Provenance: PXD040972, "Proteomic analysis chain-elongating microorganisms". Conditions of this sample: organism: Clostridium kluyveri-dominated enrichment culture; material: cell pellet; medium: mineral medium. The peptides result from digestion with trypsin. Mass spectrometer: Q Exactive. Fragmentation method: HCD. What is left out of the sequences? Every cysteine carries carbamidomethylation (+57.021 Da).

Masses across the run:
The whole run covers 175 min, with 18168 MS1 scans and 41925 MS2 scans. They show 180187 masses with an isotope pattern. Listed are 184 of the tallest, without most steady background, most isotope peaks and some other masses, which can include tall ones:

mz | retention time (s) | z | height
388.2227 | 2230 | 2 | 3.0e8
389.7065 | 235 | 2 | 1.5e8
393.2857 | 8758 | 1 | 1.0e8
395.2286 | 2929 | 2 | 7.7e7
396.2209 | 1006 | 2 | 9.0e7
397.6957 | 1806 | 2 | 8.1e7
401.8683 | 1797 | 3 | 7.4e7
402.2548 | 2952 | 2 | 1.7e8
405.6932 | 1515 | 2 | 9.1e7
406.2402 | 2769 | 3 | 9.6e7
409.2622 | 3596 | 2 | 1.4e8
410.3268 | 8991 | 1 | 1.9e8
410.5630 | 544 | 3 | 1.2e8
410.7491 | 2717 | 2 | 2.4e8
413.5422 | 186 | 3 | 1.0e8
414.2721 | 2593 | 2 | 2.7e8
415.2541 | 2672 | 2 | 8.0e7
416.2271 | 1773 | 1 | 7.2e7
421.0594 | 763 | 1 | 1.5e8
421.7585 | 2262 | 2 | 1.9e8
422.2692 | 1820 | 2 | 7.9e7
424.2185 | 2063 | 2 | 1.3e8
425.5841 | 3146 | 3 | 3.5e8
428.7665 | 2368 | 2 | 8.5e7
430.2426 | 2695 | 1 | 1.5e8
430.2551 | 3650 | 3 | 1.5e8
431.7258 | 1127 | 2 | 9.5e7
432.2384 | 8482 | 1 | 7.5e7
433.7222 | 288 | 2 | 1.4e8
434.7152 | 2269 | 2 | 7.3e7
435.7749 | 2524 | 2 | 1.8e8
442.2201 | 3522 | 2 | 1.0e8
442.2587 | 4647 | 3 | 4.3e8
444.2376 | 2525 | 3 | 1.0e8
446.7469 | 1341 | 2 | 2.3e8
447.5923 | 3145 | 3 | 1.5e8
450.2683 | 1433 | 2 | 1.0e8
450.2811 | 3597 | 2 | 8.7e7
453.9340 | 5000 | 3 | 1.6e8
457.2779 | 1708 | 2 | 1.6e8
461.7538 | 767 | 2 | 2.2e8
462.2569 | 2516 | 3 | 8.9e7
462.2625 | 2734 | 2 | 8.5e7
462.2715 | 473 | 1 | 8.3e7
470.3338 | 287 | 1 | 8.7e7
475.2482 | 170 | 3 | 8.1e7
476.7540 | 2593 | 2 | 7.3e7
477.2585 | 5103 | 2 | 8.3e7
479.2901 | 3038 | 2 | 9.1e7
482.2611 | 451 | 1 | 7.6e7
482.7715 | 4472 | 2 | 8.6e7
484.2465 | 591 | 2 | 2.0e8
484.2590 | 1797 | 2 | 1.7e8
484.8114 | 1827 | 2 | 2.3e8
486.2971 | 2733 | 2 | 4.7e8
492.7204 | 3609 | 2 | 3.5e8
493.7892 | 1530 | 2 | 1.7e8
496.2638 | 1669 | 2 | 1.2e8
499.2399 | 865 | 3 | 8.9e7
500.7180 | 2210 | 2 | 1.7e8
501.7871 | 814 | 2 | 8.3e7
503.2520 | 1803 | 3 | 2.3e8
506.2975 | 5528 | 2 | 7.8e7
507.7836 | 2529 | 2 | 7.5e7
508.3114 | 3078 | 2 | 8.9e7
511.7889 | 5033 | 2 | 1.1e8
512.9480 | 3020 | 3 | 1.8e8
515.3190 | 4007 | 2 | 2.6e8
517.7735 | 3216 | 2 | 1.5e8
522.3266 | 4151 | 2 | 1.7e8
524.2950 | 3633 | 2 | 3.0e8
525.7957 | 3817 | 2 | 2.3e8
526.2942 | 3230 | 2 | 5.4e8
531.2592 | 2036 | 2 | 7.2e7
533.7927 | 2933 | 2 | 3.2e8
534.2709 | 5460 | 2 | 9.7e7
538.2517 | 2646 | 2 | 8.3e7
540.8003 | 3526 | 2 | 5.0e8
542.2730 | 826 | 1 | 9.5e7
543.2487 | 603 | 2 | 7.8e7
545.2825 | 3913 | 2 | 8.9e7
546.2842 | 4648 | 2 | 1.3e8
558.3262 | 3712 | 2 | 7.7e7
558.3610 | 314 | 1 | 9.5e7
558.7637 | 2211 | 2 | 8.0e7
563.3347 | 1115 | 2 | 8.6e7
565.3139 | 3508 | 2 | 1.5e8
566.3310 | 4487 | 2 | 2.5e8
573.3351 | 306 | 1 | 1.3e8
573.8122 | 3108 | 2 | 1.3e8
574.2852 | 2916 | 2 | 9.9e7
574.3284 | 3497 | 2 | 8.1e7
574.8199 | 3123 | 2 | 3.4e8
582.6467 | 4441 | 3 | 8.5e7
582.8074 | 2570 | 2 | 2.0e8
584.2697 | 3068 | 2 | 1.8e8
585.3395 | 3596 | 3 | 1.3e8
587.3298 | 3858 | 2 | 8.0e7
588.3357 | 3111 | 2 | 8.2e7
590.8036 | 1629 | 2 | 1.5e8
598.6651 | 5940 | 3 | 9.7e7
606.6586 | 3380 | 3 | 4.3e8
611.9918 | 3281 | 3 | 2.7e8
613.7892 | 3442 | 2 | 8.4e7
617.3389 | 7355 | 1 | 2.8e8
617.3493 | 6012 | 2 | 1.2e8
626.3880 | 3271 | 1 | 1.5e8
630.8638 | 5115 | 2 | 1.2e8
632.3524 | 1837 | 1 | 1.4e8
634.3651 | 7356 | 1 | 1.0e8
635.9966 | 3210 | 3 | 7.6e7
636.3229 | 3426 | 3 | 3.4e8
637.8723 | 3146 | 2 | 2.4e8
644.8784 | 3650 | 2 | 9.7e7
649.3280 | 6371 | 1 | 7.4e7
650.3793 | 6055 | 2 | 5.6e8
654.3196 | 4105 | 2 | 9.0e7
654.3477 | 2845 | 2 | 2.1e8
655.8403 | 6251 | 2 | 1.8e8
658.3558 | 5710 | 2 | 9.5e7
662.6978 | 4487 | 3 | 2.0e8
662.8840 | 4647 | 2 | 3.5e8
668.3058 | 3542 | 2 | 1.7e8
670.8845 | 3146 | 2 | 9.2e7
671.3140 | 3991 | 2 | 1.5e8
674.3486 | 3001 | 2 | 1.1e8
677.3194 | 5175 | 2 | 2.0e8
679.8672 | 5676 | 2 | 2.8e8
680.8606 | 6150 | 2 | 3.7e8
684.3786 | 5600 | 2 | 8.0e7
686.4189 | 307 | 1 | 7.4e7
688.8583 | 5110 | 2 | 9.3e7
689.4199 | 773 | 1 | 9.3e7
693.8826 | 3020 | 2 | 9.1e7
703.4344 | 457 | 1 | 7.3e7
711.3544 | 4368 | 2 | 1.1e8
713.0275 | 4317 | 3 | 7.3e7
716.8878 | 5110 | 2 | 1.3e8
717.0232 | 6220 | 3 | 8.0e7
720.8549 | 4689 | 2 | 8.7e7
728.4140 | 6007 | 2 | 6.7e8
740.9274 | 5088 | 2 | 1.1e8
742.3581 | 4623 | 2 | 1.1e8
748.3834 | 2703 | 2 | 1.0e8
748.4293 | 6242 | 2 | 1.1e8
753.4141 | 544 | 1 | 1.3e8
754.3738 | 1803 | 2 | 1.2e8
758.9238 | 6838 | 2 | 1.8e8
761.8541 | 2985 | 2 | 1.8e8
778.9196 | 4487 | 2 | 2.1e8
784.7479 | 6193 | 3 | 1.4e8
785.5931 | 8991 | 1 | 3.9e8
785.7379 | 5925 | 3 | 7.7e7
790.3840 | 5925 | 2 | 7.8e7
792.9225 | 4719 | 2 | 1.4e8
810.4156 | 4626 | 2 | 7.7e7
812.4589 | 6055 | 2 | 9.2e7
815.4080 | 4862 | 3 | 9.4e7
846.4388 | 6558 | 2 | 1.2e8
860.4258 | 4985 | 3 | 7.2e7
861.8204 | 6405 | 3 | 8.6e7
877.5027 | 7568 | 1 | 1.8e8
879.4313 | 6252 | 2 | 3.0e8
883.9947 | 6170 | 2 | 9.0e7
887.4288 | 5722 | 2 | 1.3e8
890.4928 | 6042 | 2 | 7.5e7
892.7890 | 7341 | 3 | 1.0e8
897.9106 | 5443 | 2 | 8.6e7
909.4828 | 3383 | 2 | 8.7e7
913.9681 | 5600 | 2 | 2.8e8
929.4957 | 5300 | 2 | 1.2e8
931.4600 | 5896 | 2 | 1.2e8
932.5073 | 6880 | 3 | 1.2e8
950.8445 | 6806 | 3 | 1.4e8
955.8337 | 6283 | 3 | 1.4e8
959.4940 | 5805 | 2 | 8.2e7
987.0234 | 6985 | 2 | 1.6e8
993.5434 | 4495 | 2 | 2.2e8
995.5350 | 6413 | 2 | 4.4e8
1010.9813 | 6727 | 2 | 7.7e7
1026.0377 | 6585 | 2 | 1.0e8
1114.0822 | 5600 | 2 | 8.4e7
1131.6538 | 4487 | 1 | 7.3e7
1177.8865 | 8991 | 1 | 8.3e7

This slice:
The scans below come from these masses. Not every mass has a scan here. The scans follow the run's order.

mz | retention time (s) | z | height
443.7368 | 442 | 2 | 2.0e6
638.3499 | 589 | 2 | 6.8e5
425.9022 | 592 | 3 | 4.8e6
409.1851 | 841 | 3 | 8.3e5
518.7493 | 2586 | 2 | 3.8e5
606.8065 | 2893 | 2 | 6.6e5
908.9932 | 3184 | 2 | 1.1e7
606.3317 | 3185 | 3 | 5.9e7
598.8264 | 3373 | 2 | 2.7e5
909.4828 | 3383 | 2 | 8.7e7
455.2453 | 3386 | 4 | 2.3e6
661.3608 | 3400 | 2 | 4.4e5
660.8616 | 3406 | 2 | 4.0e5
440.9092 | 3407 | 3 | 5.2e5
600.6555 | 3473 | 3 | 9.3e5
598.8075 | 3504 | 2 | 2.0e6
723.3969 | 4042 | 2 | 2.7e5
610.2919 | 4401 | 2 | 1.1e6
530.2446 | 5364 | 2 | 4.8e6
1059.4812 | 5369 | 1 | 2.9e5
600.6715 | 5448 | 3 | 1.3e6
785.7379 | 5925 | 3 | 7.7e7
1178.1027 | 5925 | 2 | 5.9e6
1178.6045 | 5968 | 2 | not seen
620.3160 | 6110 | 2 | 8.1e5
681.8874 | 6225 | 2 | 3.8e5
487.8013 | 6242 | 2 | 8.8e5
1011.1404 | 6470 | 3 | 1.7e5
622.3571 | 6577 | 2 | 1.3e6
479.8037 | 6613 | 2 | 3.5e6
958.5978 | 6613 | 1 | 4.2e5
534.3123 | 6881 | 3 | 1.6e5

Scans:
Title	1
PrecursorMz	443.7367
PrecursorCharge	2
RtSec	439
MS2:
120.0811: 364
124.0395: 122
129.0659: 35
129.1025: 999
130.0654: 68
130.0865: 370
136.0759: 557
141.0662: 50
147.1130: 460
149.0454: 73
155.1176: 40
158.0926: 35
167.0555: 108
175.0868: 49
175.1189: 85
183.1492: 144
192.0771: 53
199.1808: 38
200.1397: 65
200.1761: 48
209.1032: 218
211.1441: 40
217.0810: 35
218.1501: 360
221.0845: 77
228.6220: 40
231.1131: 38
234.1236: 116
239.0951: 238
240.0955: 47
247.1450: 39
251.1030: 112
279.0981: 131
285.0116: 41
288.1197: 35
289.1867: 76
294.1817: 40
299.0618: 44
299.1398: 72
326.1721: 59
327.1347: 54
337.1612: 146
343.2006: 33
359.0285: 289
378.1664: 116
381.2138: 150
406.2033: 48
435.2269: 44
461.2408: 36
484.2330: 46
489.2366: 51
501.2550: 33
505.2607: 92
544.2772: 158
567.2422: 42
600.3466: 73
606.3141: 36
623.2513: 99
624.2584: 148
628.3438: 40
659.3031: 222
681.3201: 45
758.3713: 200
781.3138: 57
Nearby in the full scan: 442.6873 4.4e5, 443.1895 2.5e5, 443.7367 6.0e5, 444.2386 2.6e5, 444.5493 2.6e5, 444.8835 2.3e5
Sequence: KVDYYAK
Confidence: 99%
Ion assignments:
y1-18 129.1025
Y immonium 136.0759
y1 147.1130
y1-17 130.0865
y2 218.1501
y5 659.3031
y6 758.3713
y4 544.2772
y3 381.2138
internal VDY 378.1664
y2-18 200.1397
b3-17 326.1721
b4-17 489.2366
a2 200.1761
parent-17^2 435.2269
b2-17 211.1441
b3 343.2006

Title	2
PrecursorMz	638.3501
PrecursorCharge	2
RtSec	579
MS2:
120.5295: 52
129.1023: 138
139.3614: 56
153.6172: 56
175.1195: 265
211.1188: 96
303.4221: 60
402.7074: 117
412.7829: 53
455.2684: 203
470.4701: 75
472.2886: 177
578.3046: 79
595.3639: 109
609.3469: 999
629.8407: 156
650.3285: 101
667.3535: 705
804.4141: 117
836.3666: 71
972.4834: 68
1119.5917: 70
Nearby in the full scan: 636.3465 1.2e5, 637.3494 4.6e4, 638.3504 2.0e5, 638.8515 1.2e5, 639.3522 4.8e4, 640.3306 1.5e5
Sequence: RALNPDHPVTR
Confidence: 99%
Ion assignments:
y5 609.3469
b6 667.3535
y1 175.1195
b4 455.2684
y4 472.2886
parent-17^2 629.8407
b7 804.4141
b7^2 402.7074
b6-17 650.3285
b2-17 211.1188
y10 1119.5917

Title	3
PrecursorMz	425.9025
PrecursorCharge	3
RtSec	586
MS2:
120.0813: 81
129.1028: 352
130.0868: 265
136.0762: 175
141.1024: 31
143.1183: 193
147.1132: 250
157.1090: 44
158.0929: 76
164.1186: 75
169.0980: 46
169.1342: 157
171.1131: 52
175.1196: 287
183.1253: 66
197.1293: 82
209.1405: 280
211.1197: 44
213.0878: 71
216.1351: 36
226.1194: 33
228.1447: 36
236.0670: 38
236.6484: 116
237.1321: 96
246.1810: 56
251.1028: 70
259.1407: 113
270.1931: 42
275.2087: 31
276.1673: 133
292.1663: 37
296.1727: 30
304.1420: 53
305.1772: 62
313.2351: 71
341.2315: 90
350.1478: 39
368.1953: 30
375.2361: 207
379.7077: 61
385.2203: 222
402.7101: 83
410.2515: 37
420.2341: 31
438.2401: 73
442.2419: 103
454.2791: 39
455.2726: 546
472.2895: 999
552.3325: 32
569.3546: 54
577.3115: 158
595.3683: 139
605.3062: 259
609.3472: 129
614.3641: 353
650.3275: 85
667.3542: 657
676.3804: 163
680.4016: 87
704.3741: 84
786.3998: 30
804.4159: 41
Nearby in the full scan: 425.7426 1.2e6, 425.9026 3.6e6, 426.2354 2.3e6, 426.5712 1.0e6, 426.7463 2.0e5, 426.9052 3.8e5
The same neutral mass as scan 2, in a different charge state and at about the same time. Recurring here: scan 2's b4, b6, b7, b7^2, y1, y4 and y5.
Sequence: RALNPDHPVTR
Confidence: 99%
Ion assignments:
y4 472.2895
b6 667.3542
b4 455.2726
y1 175.1196
y3 375.2361
internal PV-28 169.1342
y2 276.1673
y5 609.3472
y4^2 236.6484
y2-17 259.1407
b3 341.2315
b6-17 650.3275
b7^2 402.7101
internal PV 197.1293
y1-17 158.0929
internal PD 213.0878
a3 313.2351
y5^2 305.1772
y1-18 157.1090
b2-17 211.1197
b7 804.4159
internal PDH 350.1478
y4-18 454.2791
b2 228.1447
b5 552.3325
y5-18^2 296.1727
b7-18 786.3998

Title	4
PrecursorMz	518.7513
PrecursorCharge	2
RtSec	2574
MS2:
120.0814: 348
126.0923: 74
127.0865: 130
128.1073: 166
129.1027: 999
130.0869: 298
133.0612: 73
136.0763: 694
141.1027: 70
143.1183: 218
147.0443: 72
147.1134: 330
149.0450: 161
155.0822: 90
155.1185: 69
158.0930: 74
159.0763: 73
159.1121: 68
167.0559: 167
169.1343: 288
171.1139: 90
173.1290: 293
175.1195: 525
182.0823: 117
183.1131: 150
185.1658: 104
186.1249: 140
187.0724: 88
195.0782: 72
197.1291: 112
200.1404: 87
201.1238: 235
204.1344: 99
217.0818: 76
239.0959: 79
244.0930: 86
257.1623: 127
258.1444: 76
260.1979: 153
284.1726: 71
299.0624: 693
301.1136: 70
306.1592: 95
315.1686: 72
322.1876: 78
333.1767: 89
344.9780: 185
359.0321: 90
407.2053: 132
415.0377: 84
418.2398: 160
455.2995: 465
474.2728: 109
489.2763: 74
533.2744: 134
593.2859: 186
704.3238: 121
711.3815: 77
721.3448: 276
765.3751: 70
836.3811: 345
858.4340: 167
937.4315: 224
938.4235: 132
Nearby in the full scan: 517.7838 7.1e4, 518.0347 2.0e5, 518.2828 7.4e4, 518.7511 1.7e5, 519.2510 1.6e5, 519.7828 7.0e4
Sequence: VTDQWTMR
Confidence: 90%
Ion assignments:
y1 175.1195
y6 836.3811
a2 173.1290
y5 721.3448
b2 201.1238
y7 937.4315
y4 593.2859
b2-18 183.1131
y3 407.2053
y5-17 704.3238
y2 306.1592
y1-17 158.0930

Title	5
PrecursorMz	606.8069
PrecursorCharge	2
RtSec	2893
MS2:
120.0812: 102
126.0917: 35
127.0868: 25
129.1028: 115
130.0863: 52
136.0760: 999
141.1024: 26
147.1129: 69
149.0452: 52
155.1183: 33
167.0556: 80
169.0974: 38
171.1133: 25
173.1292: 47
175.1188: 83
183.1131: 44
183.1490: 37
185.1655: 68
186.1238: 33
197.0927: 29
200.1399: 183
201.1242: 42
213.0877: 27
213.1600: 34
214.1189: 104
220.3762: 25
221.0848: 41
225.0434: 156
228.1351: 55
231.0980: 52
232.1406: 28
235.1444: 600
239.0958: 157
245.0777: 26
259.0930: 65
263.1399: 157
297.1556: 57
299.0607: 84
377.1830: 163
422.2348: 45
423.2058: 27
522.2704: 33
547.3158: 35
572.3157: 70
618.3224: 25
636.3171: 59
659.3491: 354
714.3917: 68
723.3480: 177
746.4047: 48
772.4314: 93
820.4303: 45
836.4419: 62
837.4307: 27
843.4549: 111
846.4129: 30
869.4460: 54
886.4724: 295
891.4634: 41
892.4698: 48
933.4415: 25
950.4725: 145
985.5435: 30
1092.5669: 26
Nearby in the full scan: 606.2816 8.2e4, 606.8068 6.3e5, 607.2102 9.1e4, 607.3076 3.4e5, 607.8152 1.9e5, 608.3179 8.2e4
Sequence: YVNISNVTM[Oxidation]R
Confidence: 99%
Ion assignments:
Y immonium 136.0760
a2 235.1444
y6-64 659.3491
y8-64 886.4724
internal NI-28 200.1399
y6 723.3480
b3 377.1830
b2 263.1399
y8 950.4725
internal VN 214.1189
y7-64 772.4314
y1 175.1188
y5-64 572.3157
y7 836.4419
y5 636.3171
internal NI 228.1351
internal IS-28 173.1292
internal IS-18 183.1131
internal IS 201.1242
b8 891.4634
y4 522.2704
internal VN-28 186.1238
y9-64 985.5435
y3 423.2058
y8-17 933.4415

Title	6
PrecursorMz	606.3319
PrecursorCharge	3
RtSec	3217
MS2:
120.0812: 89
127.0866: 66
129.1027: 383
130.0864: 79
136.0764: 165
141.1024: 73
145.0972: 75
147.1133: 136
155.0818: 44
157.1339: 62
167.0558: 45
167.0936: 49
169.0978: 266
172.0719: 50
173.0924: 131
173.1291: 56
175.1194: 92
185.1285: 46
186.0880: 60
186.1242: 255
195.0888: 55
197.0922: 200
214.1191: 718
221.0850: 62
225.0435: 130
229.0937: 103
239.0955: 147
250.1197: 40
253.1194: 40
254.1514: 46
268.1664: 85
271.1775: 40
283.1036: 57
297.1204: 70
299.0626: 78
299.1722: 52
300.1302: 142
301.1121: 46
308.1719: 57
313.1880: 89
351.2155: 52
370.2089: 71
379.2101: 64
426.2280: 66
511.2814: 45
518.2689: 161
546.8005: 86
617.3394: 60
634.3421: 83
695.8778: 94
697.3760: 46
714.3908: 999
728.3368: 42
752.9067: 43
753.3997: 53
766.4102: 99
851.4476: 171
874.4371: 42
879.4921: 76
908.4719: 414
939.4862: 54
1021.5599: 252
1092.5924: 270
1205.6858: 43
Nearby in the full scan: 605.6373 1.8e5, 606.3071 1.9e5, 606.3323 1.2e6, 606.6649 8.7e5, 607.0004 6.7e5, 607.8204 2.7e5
Sequence: VNVNGGAIALGHPVGASGAR
Confidence: 99%
Ion assignments:
y8 714.3908
b2 214.1191
y10 908.4719
y12 1092.5924
a2 186.1242
y11 1021.5599
b2-17 197.0922
y9 851.4476
y6 518.2689
internal NGGA 300.1302
internal NGG 229.0937
y16^2 695.8778
y1 175.1194
b3 313.1880
y12^2 546.8005
y9^2 426.2280
internal ALGH 379.2101
internal AI-28 157.1339
y7 617.3394
internal GGA 186.0880
internal LGH 308.1719
internal GH 195.0888
internal GGAI 299.1722
internal NG 172.0719
internal GH-28 167.0936
internal AI 185.1285
internal PVG 254.1514
y11^2 511.2814
y17^2 752.9067
y13 1205.6858

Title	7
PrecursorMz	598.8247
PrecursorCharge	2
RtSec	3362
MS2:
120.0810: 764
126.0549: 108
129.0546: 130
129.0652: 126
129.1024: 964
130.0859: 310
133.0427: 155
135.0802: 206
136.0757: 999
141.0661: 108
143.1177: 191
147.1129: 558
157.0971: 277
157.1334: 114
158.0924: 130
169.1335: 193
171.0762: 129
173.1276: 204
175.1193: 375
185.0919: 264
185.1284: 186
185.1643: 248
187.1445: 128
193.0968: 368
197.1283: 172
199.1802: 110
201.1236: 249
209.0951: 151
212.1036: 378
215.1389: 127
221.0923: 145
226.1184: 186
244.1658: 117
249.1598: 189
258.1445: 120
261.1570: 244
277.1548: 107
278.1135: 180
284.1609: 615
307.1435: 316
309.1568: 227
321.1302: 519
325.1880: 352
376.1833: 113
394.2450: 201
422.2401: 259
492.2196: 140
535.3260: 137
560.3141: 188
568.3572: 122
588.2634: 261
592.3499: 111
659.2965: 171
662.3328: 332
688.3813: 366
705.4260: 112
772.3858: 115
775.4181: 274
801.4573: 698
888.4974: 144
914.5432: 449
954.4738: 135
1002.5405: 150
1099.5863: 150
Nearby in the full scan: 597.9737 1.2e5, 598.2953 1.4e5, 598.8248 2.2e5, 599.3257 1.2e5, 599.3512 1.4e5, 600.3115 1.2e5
Sequence: PPNIIGINACK
Confidence: 99%
Ion assignments:
y1-18 129.1024
b8-18 801.4573
y1 147.1129
internal PNI 325.1880
y6 662.3328
y2 307.1435
y1-17 130.0859
y7 775.4181
b4 422.2401
b3 309.1568
a4 394.2450
C(cam) immonium 133.0427
y10 1099.5863
y9 1002.5405
y8 888.4974
y4 492.2196
b5 535.3260
b7 705.4260
b6 592.3499

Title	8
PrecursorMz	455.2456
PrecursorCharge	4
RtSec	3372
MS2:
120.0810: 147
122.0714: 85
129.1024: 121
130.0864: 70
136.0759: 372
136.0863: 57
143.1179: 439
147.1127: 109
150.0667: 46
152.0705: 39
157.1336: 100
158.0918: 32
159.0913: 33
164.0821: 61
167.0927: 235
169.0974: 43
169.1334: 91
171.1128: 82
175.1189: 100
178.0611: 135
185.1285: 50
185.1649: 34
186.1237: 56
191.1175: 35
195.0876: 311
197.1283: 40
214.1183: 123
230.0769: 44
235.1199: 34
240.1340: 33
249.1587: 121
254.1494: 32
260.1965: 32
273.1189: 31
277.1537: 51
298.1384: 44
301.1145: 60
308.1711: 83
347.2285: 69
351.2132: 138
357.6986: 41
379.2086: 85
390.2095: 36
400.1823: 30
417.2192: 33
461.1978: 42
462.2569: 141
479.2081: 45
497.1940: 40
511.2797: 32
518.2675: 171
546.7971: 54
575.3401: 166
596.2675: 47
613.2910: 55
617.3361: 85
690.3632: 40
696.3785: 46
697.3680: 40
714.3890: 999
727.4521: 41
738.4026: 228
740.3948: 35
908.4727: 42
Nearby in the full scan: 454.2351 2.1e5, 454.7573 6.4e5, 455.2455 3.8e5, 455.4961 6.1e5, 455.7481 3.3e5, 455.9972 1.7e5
Compared with scan 6, this peptide measures about 0.98 Da heavier. Shared peaks include scan 6's b2, y1, y6, y7, y8, y10, y11^2 and y12^2.
Sequence: VNVN[Deamidated]GGAIALGHPVGASGAR
Confidence: 90%
Ion assignments:
y8 714.3890
y6 518.2675
b2 214.1183
y1 175.1189
y7 617.3361
internal ALGH 379.2086
internal LGH 308.1711
internal N[Deamidated]GGA 301.1145
a2 186.1237
b7 613.2910
y12^2 546.7971
b7-17 596.2675
y8-18 696.3785
internal N[Deamidated]GG 230.0769
y10 908.4727
y8^2 357.6986
y8-17 697.3680
y4 390.2095
y9-18^2 417.2192
internal PVG 254.1494
y1-17 158.0918
y11^2 511.2797
internal GASG 273.1189

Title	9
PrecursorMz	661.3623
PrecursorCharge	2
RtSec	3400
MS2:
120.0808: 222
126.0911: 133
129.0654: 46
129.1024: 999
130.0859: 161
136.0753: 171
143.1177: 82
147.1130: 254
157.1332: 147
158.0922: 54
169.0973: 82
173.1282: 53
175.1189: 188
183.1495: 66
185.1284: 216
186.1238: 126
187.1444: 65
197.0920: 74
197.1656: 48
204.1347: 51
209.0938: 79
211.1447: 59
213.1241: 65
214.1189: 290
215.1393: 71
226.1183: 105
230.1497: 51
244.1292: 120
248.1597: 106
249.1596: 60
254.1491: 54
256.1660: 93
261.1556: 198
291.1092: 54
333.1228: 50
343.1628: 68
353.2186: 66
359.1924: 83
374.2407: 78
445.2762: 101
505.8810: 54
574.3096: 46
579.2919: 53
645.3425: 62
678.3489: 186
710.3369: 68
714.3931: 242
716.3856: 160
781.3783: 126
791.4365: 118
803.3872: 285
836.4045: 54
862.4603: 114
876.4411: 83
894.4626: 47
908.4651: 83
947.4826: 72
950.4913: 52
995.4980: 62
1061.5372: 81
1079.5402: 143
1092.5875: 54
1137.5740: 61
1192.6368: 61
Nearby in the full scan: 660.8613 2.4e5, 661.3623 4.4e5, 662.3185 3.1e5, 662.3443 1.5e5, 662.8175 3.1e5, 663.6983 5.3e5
Sequence: KLEFSAAEALNK selected as M+1
Confidence: 99%
Ion assignments:
y1-18 129.1024
y1 147.1130
F immonium 120.0808
y2 261.1556
y1-17 130.0859
y7 716.3856
y10 1079.5402
y2-17 244.1292
y4 445.2762
b8 876.4411
y10-18 1061.5372
y3 374.2407
b9 947.4826
internal AAEA 343.1628
b3-18 353.2186
y11 1192.6368
b11-17^2 579.2919
y9 950.4913
y5 574.3096

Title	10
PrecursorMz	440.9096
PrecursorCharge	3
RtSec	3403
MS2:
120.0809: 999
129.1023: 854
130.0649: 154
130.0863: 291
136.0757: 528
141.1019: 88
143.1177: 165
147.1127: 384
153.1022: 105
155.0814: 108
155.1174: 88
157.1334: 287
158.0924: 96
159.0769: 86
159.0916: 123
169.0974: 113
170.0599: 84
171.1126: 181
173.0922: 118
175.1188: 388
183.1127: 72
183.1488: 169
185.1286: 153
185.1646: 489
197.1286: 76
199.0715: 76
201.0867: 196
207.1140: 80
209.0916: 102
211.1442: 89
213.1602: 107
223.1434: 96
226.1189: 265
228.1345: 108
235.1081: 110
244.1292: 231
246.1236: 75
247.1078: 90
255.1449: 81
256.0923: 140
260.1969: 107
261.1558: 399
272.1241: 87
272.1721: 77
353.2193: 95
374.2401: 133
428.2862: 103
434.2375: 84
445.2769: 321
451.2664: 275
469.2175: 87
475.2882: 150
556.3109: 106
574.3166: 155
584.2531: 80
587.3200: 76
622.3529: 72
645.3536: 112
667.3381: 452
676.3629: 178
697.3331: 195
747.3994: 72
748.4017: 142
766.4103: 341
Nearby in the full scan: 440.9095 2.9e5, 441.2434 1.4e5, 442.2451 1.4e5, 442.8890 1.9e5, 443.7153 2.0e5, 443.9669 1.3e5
Sequence: KLEFSAAEALNK
Confidence: 99%
Ion assignments:
F immonium 120.0809
y1-18 129.1023
y2 261.1558
y1 147.1127
y4 445.2769
y1-17 130.0863
y2-17 244.1292
b6 676.3629
y5 574.3166
y3 374.2401
y6 645.3536
y5-18 556.3109
y4^2 223.1434
b3-18 353.2193
internal AAE 272.1241
b5-18 587.3200
b7 747.3994

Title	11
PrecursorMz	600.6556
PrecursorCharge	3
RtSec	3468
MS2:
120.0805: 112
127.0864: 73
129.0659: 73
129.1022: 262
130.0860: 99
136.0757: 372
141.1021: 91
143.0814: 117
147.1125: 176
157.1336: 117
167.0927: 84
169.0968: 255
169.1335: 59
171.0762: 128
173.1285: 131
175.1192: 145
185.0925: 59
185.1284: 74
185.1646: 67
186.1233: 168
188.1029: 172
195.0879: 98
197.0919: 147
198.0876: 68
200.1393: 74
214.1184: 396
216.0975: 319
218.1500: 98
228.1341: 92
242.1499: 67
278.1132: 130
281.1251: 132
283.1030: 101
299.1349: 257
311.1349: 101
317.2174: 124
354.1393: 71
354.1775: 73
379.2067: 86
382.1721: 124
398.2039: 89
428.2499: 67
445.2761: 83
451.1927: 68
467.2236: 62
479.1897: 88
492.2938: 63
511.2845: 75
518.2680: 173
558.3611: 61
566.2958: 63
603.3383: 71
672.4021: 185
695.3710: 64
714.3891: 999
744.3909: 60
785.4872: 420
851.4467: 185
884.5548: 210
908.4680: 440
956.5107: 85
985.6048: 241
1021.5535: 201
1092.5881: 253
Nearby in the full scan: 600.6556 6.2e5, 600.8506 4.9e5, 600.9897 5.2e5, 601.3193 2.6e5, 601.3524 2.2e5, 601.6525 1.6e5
Compared with scan 6, the neutral mass is about 17.03 Da lighter. Shared peaks include scan 6's y1, y6, y8, y9, y10, y11, y11^2 and y12. Moved by the same mass, divided by the ion's charge: that scan's y17^2 to 744.3909.
Sequence: VNVN[Ammonia-loss]GGAIALGHPVGASGAR
Confidence: 70%
Ion assignments:
y8 714.3891
y10 908.4680
b2 214.1184
internal GAS 216.0975
y12 1092.5881
y11 1021.5535
y9 851.4467
y6 518.2680
a2 186.1233
b2-17 197.0919
y1 175.1192
internal NVN[Ammonia-loss] 311.1349
internal N[Ammonia-loss]GGA 283.1030
internal VGA 228.1341
internal ALGH 379.2067
y11^2 511.2845
y13^2 603.3383
internal GAS-18 198.0876
internal GAI 242.1499
b5 467.2236
y17^2 744.3909

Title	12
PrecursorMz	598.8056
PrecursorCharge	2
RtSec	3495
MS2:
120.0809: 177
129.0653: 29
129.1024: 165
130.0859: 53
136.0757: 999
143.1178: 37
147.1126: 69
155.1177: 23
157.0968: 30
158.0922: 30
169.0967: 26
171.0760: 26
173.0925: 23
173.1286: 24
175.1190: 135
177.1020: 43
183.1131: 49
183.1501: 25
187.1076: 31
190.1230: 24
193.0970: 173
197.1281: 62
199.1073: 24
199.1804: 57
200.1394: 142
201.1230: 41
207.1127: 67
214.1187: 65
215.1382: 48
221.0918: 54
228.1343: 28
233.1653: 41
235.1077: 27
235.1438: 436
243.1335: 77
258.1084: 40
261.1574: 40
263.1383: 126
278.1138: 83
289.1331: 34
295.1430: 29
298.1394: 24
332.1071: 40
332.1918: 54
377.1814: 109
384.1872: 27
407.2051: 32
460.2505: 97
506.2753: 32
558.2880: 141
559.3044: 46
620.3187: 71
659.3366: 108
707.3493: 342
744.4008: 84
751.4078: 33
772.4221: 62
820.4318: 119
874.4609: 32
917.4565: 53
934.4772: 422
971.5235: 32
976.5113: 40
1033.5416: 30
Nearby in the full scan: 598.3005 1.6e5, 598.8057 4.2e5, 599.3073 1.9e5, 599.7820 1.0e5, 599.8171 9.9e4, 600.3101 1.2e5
Against scan 5, the neutral mass is about 16.00 Da lighter. Shared peaks include that scan's b2, b3 and y1. Moved by the same mass: that scan's y3 to 407.2051, y4 to 506.2753, y5 to 620.3187, y6 to 707.3493, y7 to 820.4318.
Sequence: YVNISNVTMR
Confidence: 99%
Ion assignments:
Y immonium 136.0757
a2 235.1438
y8 934.4772
y6 707.3493
internal NI-28 200.1394
y1 175.1190
b2 263.1383
y7 820.4318
b3 377.1814
y5 620.3187
internal VN 214.1187
y8-17 917.4565
internal IS-18 183.1131
internal IS 201.1230
y2-17 289.1331
y4 506.2753
y3 407.2051
y9 1033.5416
y1-17 158.0922
internal NI 228.1343
internal IS-28 173.1286

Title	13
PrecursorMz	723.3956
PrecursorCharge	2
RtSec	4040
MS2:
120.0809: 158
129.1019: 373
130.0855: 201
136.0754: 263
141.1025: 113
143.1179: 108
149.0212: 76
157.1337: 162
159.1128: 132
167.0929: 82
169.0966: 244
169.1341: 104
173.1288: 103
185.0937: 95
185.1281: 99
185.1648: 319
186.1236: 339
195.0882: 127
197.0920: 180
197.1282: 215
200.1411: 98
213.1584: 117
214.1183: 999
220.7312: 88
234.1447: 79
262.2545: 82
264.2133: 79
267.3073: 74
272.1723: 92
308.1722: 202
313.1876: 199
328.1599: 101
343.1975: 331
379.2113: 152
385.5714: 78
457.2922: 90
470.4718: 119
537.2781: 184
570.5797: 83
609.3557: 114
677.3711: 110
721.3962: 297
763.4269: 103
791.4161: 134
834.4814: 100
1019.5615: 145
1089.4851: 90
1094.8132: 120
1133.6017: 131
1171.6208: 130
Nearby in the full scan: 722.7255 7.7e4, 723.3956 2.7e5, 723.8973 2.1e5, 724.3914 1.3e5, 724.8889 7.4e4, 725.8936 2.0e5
Against scan 6, the neutral mass is about 371.20 Da lighter. Recurring here: scan 6's b2 and b3. Moved by the same mass: scan 6's y8 to 343.1975 (y4 here), y10 to 537.2781 (y6 here), y12 to 721.3962 (y8 here), y13 to 834.4814 (y9 here).
Sequence: VNVNGGAIALGHPVGA
Confidence: 90%
Ion assignments:
b2 214.1183
a2 186.1236
y4 343.1975
y8 721.3962
internal LGH 308.1722
b3 313.1876
y6 537.2781
b2-17 197.0920
internal ALGH 379.2113
y12 1019.5615
y13 1133.6017
internal NVN 328.1599
y9 834.4814

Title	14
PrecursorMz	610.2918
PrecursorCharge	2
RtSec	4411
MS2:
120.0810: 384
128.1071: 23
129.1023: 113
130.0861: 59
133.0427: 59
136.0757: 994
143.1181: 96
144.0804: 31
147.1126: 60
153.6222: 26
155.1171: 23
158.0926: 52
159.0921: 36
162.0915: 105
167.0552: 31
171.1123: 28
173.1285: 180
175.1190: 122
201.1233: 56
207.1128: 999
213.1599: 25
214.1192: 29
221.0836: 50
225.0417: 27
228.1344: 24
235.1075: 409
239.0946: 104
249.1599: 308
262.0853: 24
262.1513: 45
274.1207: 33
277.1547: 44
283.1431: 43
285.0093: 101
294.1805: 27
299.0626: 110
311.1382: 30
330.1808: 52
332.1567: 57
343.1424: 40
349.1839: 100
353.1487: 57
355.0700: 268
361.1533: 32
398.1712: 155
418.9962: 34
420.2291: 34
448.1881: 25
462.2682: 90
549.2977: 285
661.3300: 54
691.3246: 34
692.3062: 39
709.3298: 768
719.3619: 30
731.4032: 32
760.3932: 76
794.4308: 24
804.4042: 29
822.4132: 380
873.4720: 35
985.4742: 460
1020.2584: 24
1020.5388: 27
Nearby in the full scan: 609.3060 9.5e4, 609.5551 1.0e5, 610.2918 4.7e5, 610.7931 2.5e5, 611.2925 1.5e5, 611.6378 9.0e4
Sequence: SFYICSLSSR
Confidence: 99%
Ion assignments:
a2 207.1128
Y immonium 136.0757
y6 709.3298
y8 985.4742
b2 235.1075
F immonium 120.0810
y7 822.4132
internal YI-28 249.1599
y5 549.2977
internal SL-28 173.1285
b3 398.1712
y1 175.1190
y3 349.1839
y4 462.2682
C(cam) immonium 133.0427
y3-17 332.1567
internal SL 201.1233
y1-17 158.0926
y2 262.1513
internal YI 277.1547
internal FY-28 283.1431
internal ICS-18 343.1424
y6-17 692.3062
y6-18 691.3246
internal IC 274.1207
internal ICS 361.1533
internal FY 311.1382
y7-18 804.4042
internal CSLS 448.1881

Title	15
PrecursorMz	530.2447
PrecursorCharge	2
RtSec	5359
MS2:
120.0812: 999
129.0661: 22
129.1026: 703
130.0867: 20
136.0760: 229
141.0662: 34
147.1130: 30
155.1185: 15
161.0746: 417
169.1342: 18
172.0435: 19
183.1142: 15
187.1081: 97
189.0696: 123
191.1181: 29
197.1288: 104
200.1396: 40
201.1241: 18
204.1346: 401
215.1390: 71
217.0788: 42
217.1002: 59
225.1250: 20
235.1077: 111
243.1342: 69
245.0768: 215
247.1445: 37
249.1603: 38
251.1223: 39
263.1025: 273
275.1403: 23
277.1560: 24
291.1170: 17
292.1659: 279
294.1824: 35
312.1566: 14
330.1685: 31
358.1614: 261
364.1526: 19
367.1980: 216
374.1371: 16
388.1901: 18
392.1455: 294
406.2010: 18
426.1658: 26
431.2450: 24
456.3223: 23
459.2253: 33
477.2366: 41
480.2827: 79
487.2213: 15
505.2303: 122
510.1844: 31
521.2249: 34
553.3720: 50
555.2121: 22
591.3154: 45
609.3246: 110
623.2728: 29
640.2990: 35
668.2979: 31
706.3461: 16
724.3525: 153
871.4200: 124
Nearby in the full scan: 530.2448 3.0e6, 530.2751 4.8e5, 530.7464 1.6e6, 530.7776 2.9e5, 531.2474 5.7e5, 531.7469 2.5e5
Sequence: GMFDELYKG
Confidence: 99%
Ion assignments:
F immonium 120.0812
a2 161.0746
y2 204.1346
internal FDE 392.1455
internal YK 292.1659
internal FD 263.1025
internal DEL 358.1614
Y immonium 136.0760
y3 367.1980
internal DE 245.0768
y6 724.3525
y7 871.4200
b2 189.0696
internal FDEL 505.2303
internal FD-28 235.1077
y5 609.3246
y2-17 187.1081
y4 480.2827
internal EL-28 215.1390
internal EL 243.1342
y5-18 591.3154
internal LY-28 249.1603
internal DELY 521.2249
internal LY 277.1560
internal EL-18 225.1250
internal ELY 406.2010
internal ELY-18 388.1901
y6-18 706.3461
internal FDE-18 374.1371

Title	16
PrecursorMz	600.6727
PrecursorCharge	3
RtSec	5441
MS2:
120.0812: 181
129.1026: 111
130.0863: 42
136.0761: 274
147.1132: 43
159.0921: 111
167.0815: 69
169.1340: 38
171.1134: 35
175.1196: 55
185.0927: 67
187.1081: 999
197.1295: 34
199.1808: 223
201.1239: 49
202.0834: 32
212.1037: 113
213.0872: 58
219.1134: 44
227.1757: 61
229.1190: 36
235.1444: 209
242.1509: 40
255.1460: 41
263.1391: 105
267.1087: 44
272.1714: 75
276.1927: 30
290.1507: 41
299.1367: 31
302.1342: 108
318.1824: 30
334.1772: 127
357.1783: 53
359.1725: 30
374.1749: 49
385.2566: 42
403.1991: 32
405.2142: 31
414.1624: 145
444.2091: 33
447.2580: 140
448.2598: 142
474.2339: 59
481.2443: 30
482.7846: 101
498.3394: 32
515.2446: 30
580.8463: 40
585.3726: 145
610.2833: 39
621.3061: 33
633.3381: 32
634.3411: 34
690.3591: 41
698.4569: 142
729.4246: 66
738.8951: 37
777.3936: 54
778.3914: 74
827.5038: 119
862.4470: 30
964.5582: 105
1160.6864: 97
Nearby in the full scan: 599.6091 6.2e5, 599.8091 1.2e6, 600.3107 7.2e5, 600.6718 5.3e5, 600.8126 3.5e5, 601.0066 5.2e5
Sequence: LLPNSDPVHEISIIPR
Confidence: 99%
Ion assignments:
a2 199.1808
internal PNSD 414.1624
y5 585.3726
y6 698.4569
y7 827.5038
y8 964.5582
y8^2 482.7846
y10 1160.6864
y2 272.1714
b2 227.1757
y1 175.1196
y3 385.2566
y2-17 255.1460
y10^2 580.8463
internal PNSDPV 610.2833
y13^2 738.8951
y4 498.3394
internal PNS 299.1367

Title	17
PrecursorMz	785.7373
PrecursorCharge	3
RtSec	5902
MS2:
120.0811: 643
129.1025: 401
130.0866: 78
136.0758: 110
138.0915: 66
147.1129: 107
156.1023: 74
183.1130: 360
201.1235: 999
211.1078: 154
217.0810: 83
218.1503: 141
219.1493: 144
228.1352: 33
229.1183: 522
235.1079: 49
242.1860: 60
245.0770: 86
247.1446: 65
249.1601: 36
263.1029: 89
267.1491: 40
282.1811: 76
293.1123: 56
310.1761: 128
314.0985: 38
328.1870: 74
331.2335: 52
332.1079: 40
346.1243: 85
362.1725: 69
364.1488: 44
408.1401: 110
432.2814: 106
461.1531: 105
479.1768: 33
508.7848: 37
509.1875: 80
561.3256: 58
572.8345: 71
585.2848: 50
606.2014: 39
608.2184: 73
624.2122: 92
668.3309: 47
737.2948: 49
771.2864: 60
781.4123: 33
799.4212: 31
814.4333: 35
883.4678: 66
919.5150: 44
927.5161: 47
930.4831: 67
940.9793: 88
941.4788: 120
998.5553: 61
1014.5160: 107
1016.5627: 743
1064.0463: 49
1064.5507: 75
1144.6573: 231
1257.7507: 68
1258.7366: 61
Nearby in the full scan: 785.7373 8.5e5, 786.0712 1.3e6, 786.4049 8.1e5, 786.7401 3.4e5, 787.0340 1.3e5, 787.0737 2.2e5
Sequence: EVVFDTDEYIKPGTTVETLAK
Confidence: 99%
Ion assignments:
a2 201.1235
y10 1016.5627
F immonium 120.0811
b2 229.1183
y1-18 129.1025
y11 1144.6573
b2-18 211.1078
internal VF-28 219.1493
y2 218.1503
b3-18 310.1761
y17^2 M+1 941.4788
internal DEY 408.1401
Y immonium 136.0758
y18^2 1014.5160
y1 147.1129
y4 432.2814
internal DTDE 461.1531
internal FD 263.1029
y17^2 940.9793
internal DE 245.0770
internal TDE 346.1243
internal DT 217.0810
internal TDEY 509.1875
y1-17 130.0866
y19^2 M+1 1064.5507
b3 328.1870
y11^2 572.8345
internal VFD 362.1725
y12 1257.7507
y16^2 883.4678
internal VF 247.1446
y10-18 998.5553
internal IK 242.1860
y5 561.3256
internal EY 293.1123
y3 331.2335
internal PGTTVE 585.2848
y19^2 1064.0463
internal FD-28 235.1079
internal FDT 364.1488
y9 919.5150
internal DTD 332.1079
internal DTD-18 314.0985
y10^2 508.7848
internal FDTD 479.1768

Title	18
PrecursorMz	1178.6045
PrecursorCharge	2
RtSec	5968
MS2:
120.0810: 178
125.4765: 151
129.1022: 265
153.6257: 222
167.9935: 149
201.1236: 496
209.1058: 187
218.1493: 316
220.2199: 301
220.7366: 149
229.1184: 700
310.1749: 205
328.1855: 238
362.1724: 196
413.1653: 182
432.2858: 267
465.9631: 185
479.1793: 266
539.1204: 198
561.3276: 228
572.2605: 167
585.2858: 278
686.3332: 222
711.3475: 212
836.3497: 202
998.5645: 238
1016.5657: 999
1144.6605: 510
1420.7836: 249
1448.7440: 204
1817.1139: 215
Sequence: EVVFDTDEYIKPGTTVETLAK selected as M+1
Confidence: 90%
Ion assignments:
y10 1016.5657
b2 229.1184
y11 1144.6605
a2 201.1236
y2 218.1493
internal PGTTVE 585.2858
y4 432.2858
internal FDTD 479.1793
y1-18 129.1022
y13 1420.7836
y10-18 998.5645
b3 328.1855
y5 561.3276
b3-18 310.1749
internal VFD 362.1724
F immonium 120.0810
b5-18 572.2605

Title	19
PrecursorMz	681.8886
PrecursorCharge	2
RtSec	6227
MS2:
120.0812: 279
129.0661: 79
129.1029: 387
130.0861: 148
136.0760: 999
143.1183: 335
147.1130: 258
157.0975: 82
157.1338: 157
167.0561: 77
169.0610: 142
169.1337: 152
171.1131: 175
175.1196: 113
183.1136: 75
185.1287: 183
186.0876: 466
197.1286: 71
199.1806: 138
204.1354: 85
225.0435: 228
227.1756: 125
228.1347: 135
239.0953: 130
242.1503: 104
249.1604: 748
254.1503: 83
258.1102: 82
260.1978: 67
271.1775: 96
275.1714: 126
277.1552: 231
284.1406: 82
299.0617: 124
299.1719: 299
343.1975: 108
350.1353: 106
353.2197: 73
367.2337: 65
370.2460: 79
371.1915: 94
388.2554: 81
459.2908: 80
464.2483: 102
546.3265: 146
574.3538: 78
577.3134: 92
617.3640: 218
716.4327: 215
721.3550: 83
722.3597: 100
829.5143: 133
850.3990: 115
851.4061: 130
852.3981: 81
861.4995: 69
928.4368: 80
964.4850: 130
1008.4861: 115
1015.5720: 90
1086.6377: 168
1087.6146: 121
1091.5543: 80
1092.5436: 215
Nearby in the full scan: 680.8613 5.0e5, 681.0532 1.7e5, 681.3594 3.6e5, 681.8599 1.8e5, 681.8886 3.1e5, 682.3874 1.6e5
Sequence: LYADALVASALAGK
Confidence: 99%
Ion assignments:
Y immonium 136.0760
a2 249.1604
y1-18 129.1029
y1 147.1130
b2 277.1552
y7 617.3640
y8 716.4327
y1-17 130.0861
y6 546.3265
y9 829.5143
y3 275.1714
internal ASAL 343.1975
internal YAD 350.1353
internal LAG 242.1503
internal ADAL 371.1915
y11 1015.5720
y2 204.1354
internal ADA 258.1102
y4 388.2554
y5 459.2908
y4-18 370.2460

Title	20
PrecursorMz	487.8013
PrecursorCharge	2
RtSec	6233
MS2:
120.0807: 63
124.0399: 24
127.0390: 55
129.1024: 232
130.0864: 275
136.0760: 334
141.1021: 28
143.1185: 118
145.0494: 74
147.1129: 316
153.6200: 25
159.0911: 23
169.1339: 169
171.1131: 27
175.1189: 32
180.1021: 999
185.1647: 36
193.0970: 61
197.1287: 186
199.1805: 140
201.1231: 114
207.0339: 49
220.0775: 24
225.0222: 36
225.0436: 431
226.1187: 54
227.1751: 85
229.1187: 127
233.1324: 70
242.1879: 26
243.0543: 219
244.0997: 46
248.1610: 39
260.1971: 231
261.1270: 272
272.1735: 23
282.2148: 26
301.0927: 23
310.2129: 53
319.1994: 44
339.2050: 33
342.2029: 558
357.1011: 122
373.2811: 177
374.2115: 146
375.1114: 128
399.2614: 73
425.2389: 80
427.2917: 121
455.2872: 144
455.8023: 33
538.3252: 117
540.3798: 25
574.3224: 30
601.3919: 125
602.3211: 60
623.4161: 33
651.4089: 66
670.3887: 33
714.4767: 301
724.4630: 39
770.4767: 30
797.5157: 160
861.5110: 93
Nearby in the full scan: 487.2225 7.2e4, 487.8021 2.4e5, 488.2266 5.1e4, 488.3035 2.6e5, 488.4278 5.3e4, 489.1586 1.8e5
Sequence: IM[Oxidation]LIDLLK
Confidence: 99%
Ion assignments:
internal LID 342.2029
y1 147.1129
y6 714.4767
y1-17 130.0864
b2 261.1270
y1-18 129.1024
y2 260.1971
b2-64 197.1287
y3 373.2811
y7-64 797.5157
b3 374.2115
internal LIDL 455.2872
y5 601.3919
b5-64 538.3252
y7 861.5110
a2 233.1324
b6-64 651.4089
b5 602.3211
b3-64 310.2129
parent-64^2 455.8023
y2-18 242.1879

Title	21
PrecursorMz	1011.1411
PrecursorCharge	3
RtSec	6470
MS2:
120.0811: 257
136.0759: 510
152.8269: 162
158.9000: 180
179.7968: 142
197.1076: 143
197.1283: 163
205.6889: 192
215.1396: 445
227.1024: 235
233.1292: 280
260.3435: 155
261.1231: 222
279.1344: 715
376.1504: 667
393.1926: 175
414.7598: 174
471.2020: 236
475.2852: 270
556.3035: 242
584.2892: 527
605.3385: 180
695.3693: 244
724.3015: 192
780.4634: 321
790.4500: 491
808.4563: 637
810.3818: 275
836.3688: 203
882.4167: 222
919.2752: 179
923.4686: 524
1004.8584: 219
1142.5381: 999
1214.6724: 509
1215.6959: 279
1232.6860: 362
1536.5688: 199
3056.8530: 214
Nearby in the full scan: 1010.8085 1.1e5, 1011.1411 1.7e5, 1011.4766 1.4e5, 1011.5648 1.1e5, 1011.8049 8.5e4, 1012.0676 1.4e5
Sequence: M[Oxidation]SHVLPELPYDYNALEPYYDEQTVK selected as M+1
Confidence: 85%
Ion assignments:
y9 1142.5381
internal PYD 376.1504
b5 584.2892
b8 923.4686
Y immonium 136.0759
b7 810.3818
y4 475.2852
b4 471.2020
b4-18^2 227.1024
y7 882.4167

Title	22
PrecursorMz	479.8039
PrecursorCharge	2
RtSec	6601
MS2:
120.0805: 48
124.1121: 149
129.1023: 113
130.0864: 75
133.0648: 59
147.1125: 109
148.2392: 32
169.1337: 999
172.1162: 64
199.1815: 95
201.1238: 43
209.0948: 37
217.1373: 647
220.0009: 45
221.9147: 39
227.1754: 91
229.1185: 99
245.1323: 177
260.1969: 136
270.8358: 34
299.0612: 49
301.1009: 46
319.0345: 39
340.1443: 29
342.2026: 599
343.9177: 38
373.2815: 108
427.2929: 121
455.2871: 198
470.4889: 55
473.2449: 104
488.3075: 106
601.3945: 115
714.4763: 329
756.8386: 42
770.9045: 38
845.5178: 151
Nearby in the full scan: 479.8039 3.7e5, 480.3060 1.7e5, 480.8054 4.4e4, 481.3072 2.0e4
Compared with scan 20, this peptide measures about 15.99 Da lighter. Recurring here: scan 20's y1, y2, y3, y5 and y6. Moved by the same mass: that scan's b2 to 245.1323, y7 to 845.5178.
Sequence: IMLIDLLK
Confidence: 99%
Ion assignments:
a2 217.1373
internal LID 342.2026
y6 714.4763
internal LIDL 455.2871
b2 245.1323
y7 845.5178
y2 260.1969
y5 601.3945
y1-18 129.1023
y1 147.1125
y3 373.2815
y4 488.3075
internal MLID 473.2449
y1-17 130.0864

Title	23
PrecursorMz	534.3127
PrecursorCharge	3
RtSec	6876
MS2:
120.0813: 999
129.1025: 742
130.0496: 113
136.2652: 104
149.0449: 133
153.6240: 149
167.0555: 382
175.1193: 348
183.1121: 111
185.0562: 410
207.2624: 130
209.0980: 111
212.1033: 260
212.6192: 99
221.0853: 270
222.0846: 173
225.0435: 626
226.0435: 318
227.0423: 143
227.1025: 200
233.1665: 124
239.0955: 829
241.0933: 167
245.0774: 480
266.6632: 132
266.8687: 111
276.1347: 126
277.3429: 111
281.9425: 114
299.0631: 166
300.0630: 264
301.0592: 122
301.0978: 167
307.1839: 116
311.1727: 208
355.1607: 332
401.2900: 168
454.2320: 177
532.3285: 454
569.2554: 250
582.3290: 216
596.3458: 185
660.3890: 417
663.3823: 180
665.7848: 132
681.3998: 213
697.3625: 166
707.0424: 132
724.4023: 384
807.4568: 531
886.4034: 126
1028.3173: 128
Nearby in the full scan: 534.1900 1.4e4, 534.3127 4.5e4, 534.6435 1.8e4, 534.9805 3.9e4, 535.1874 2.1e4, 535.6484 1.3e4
Sequence: EKIPNVLFQMLLR
Confidence: 99%
Ion assignments:
F immonium 120.0813
y6 807.4568
y4 532.3285
y5 660.3890
y1 175.1193
b5 582.3290
b6 681.3998
internal PNV 311.1727
b6-18 663.3823
y3 401.2900
y4^2 266.6632

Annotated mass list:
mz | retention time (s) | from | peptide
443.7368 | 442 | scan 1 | KVDYYAK
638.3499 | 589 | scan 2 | RALNPDHPVTR
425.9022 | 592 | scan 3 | RALNPDHPVTR
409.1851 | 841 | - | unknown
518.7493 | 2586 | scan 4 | VTDQWTMR
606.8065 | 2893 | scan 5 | YVNISNVTM[Oxidation]R
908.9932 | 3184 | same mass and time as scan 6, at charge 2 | VNVNGGAIALGHPVGASGAR
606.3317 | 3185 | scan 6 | VNVNGGAIALGHPVGASGAR
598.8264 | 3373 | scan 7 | PPNIIGINACK
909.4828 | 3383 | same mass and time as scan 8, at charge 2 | VNVN[Deamidated]GGAIALGHPVGASGAR
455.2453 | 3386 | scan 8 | VNVN[Deamidated]GGAIALGHPVGASGAR
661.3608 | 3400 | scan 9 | KLEFSAAEALNK selected as M+1
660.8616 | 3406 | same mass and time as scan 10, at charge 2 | KLEFSAAEALNK
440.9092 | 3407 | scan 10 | KLEFSAAEALNK
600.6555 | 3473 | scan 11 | VNVN[Ammonia-loss]GGAIALGHPVGASGAR (uncertain)
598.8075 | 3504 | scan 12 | YVNISNVTMR
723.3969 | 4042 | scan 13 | VNVNGGAIALGHPVGA
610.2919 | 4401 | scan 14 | SFYICSLSSR
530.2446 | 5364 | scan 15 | GMFDELYKG
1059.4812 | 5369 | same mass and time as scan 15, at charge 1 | GMFDELYKG
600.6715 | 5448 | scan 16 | LLPNSDPVHEISIIPR
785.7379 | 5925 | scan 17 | EVVFDTDEYIKPGTTVETLAK
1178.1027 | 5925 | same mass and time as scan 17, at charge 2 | EVVFDTDEYIKPGTTVETLAK
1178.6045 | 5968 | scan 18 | EVVFDTDEYIKPGTTVETLAK selected as M+1
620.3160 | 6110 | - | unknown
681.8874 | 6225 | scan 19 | LYADALVASALAGK
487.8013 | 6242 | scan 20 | IM[Oxidation]LIDLLK
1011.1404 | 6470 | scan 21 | M[Oxidation]SHVLPELPYDYNALEPYYDEQTVK selected as M+1
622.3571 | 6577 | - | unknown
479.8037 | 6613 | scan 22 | IMLIDLLK
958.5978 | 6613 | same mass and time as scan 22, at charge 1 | IMLIDLLK
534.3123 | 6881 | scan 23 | EKIPNVLFQMLLR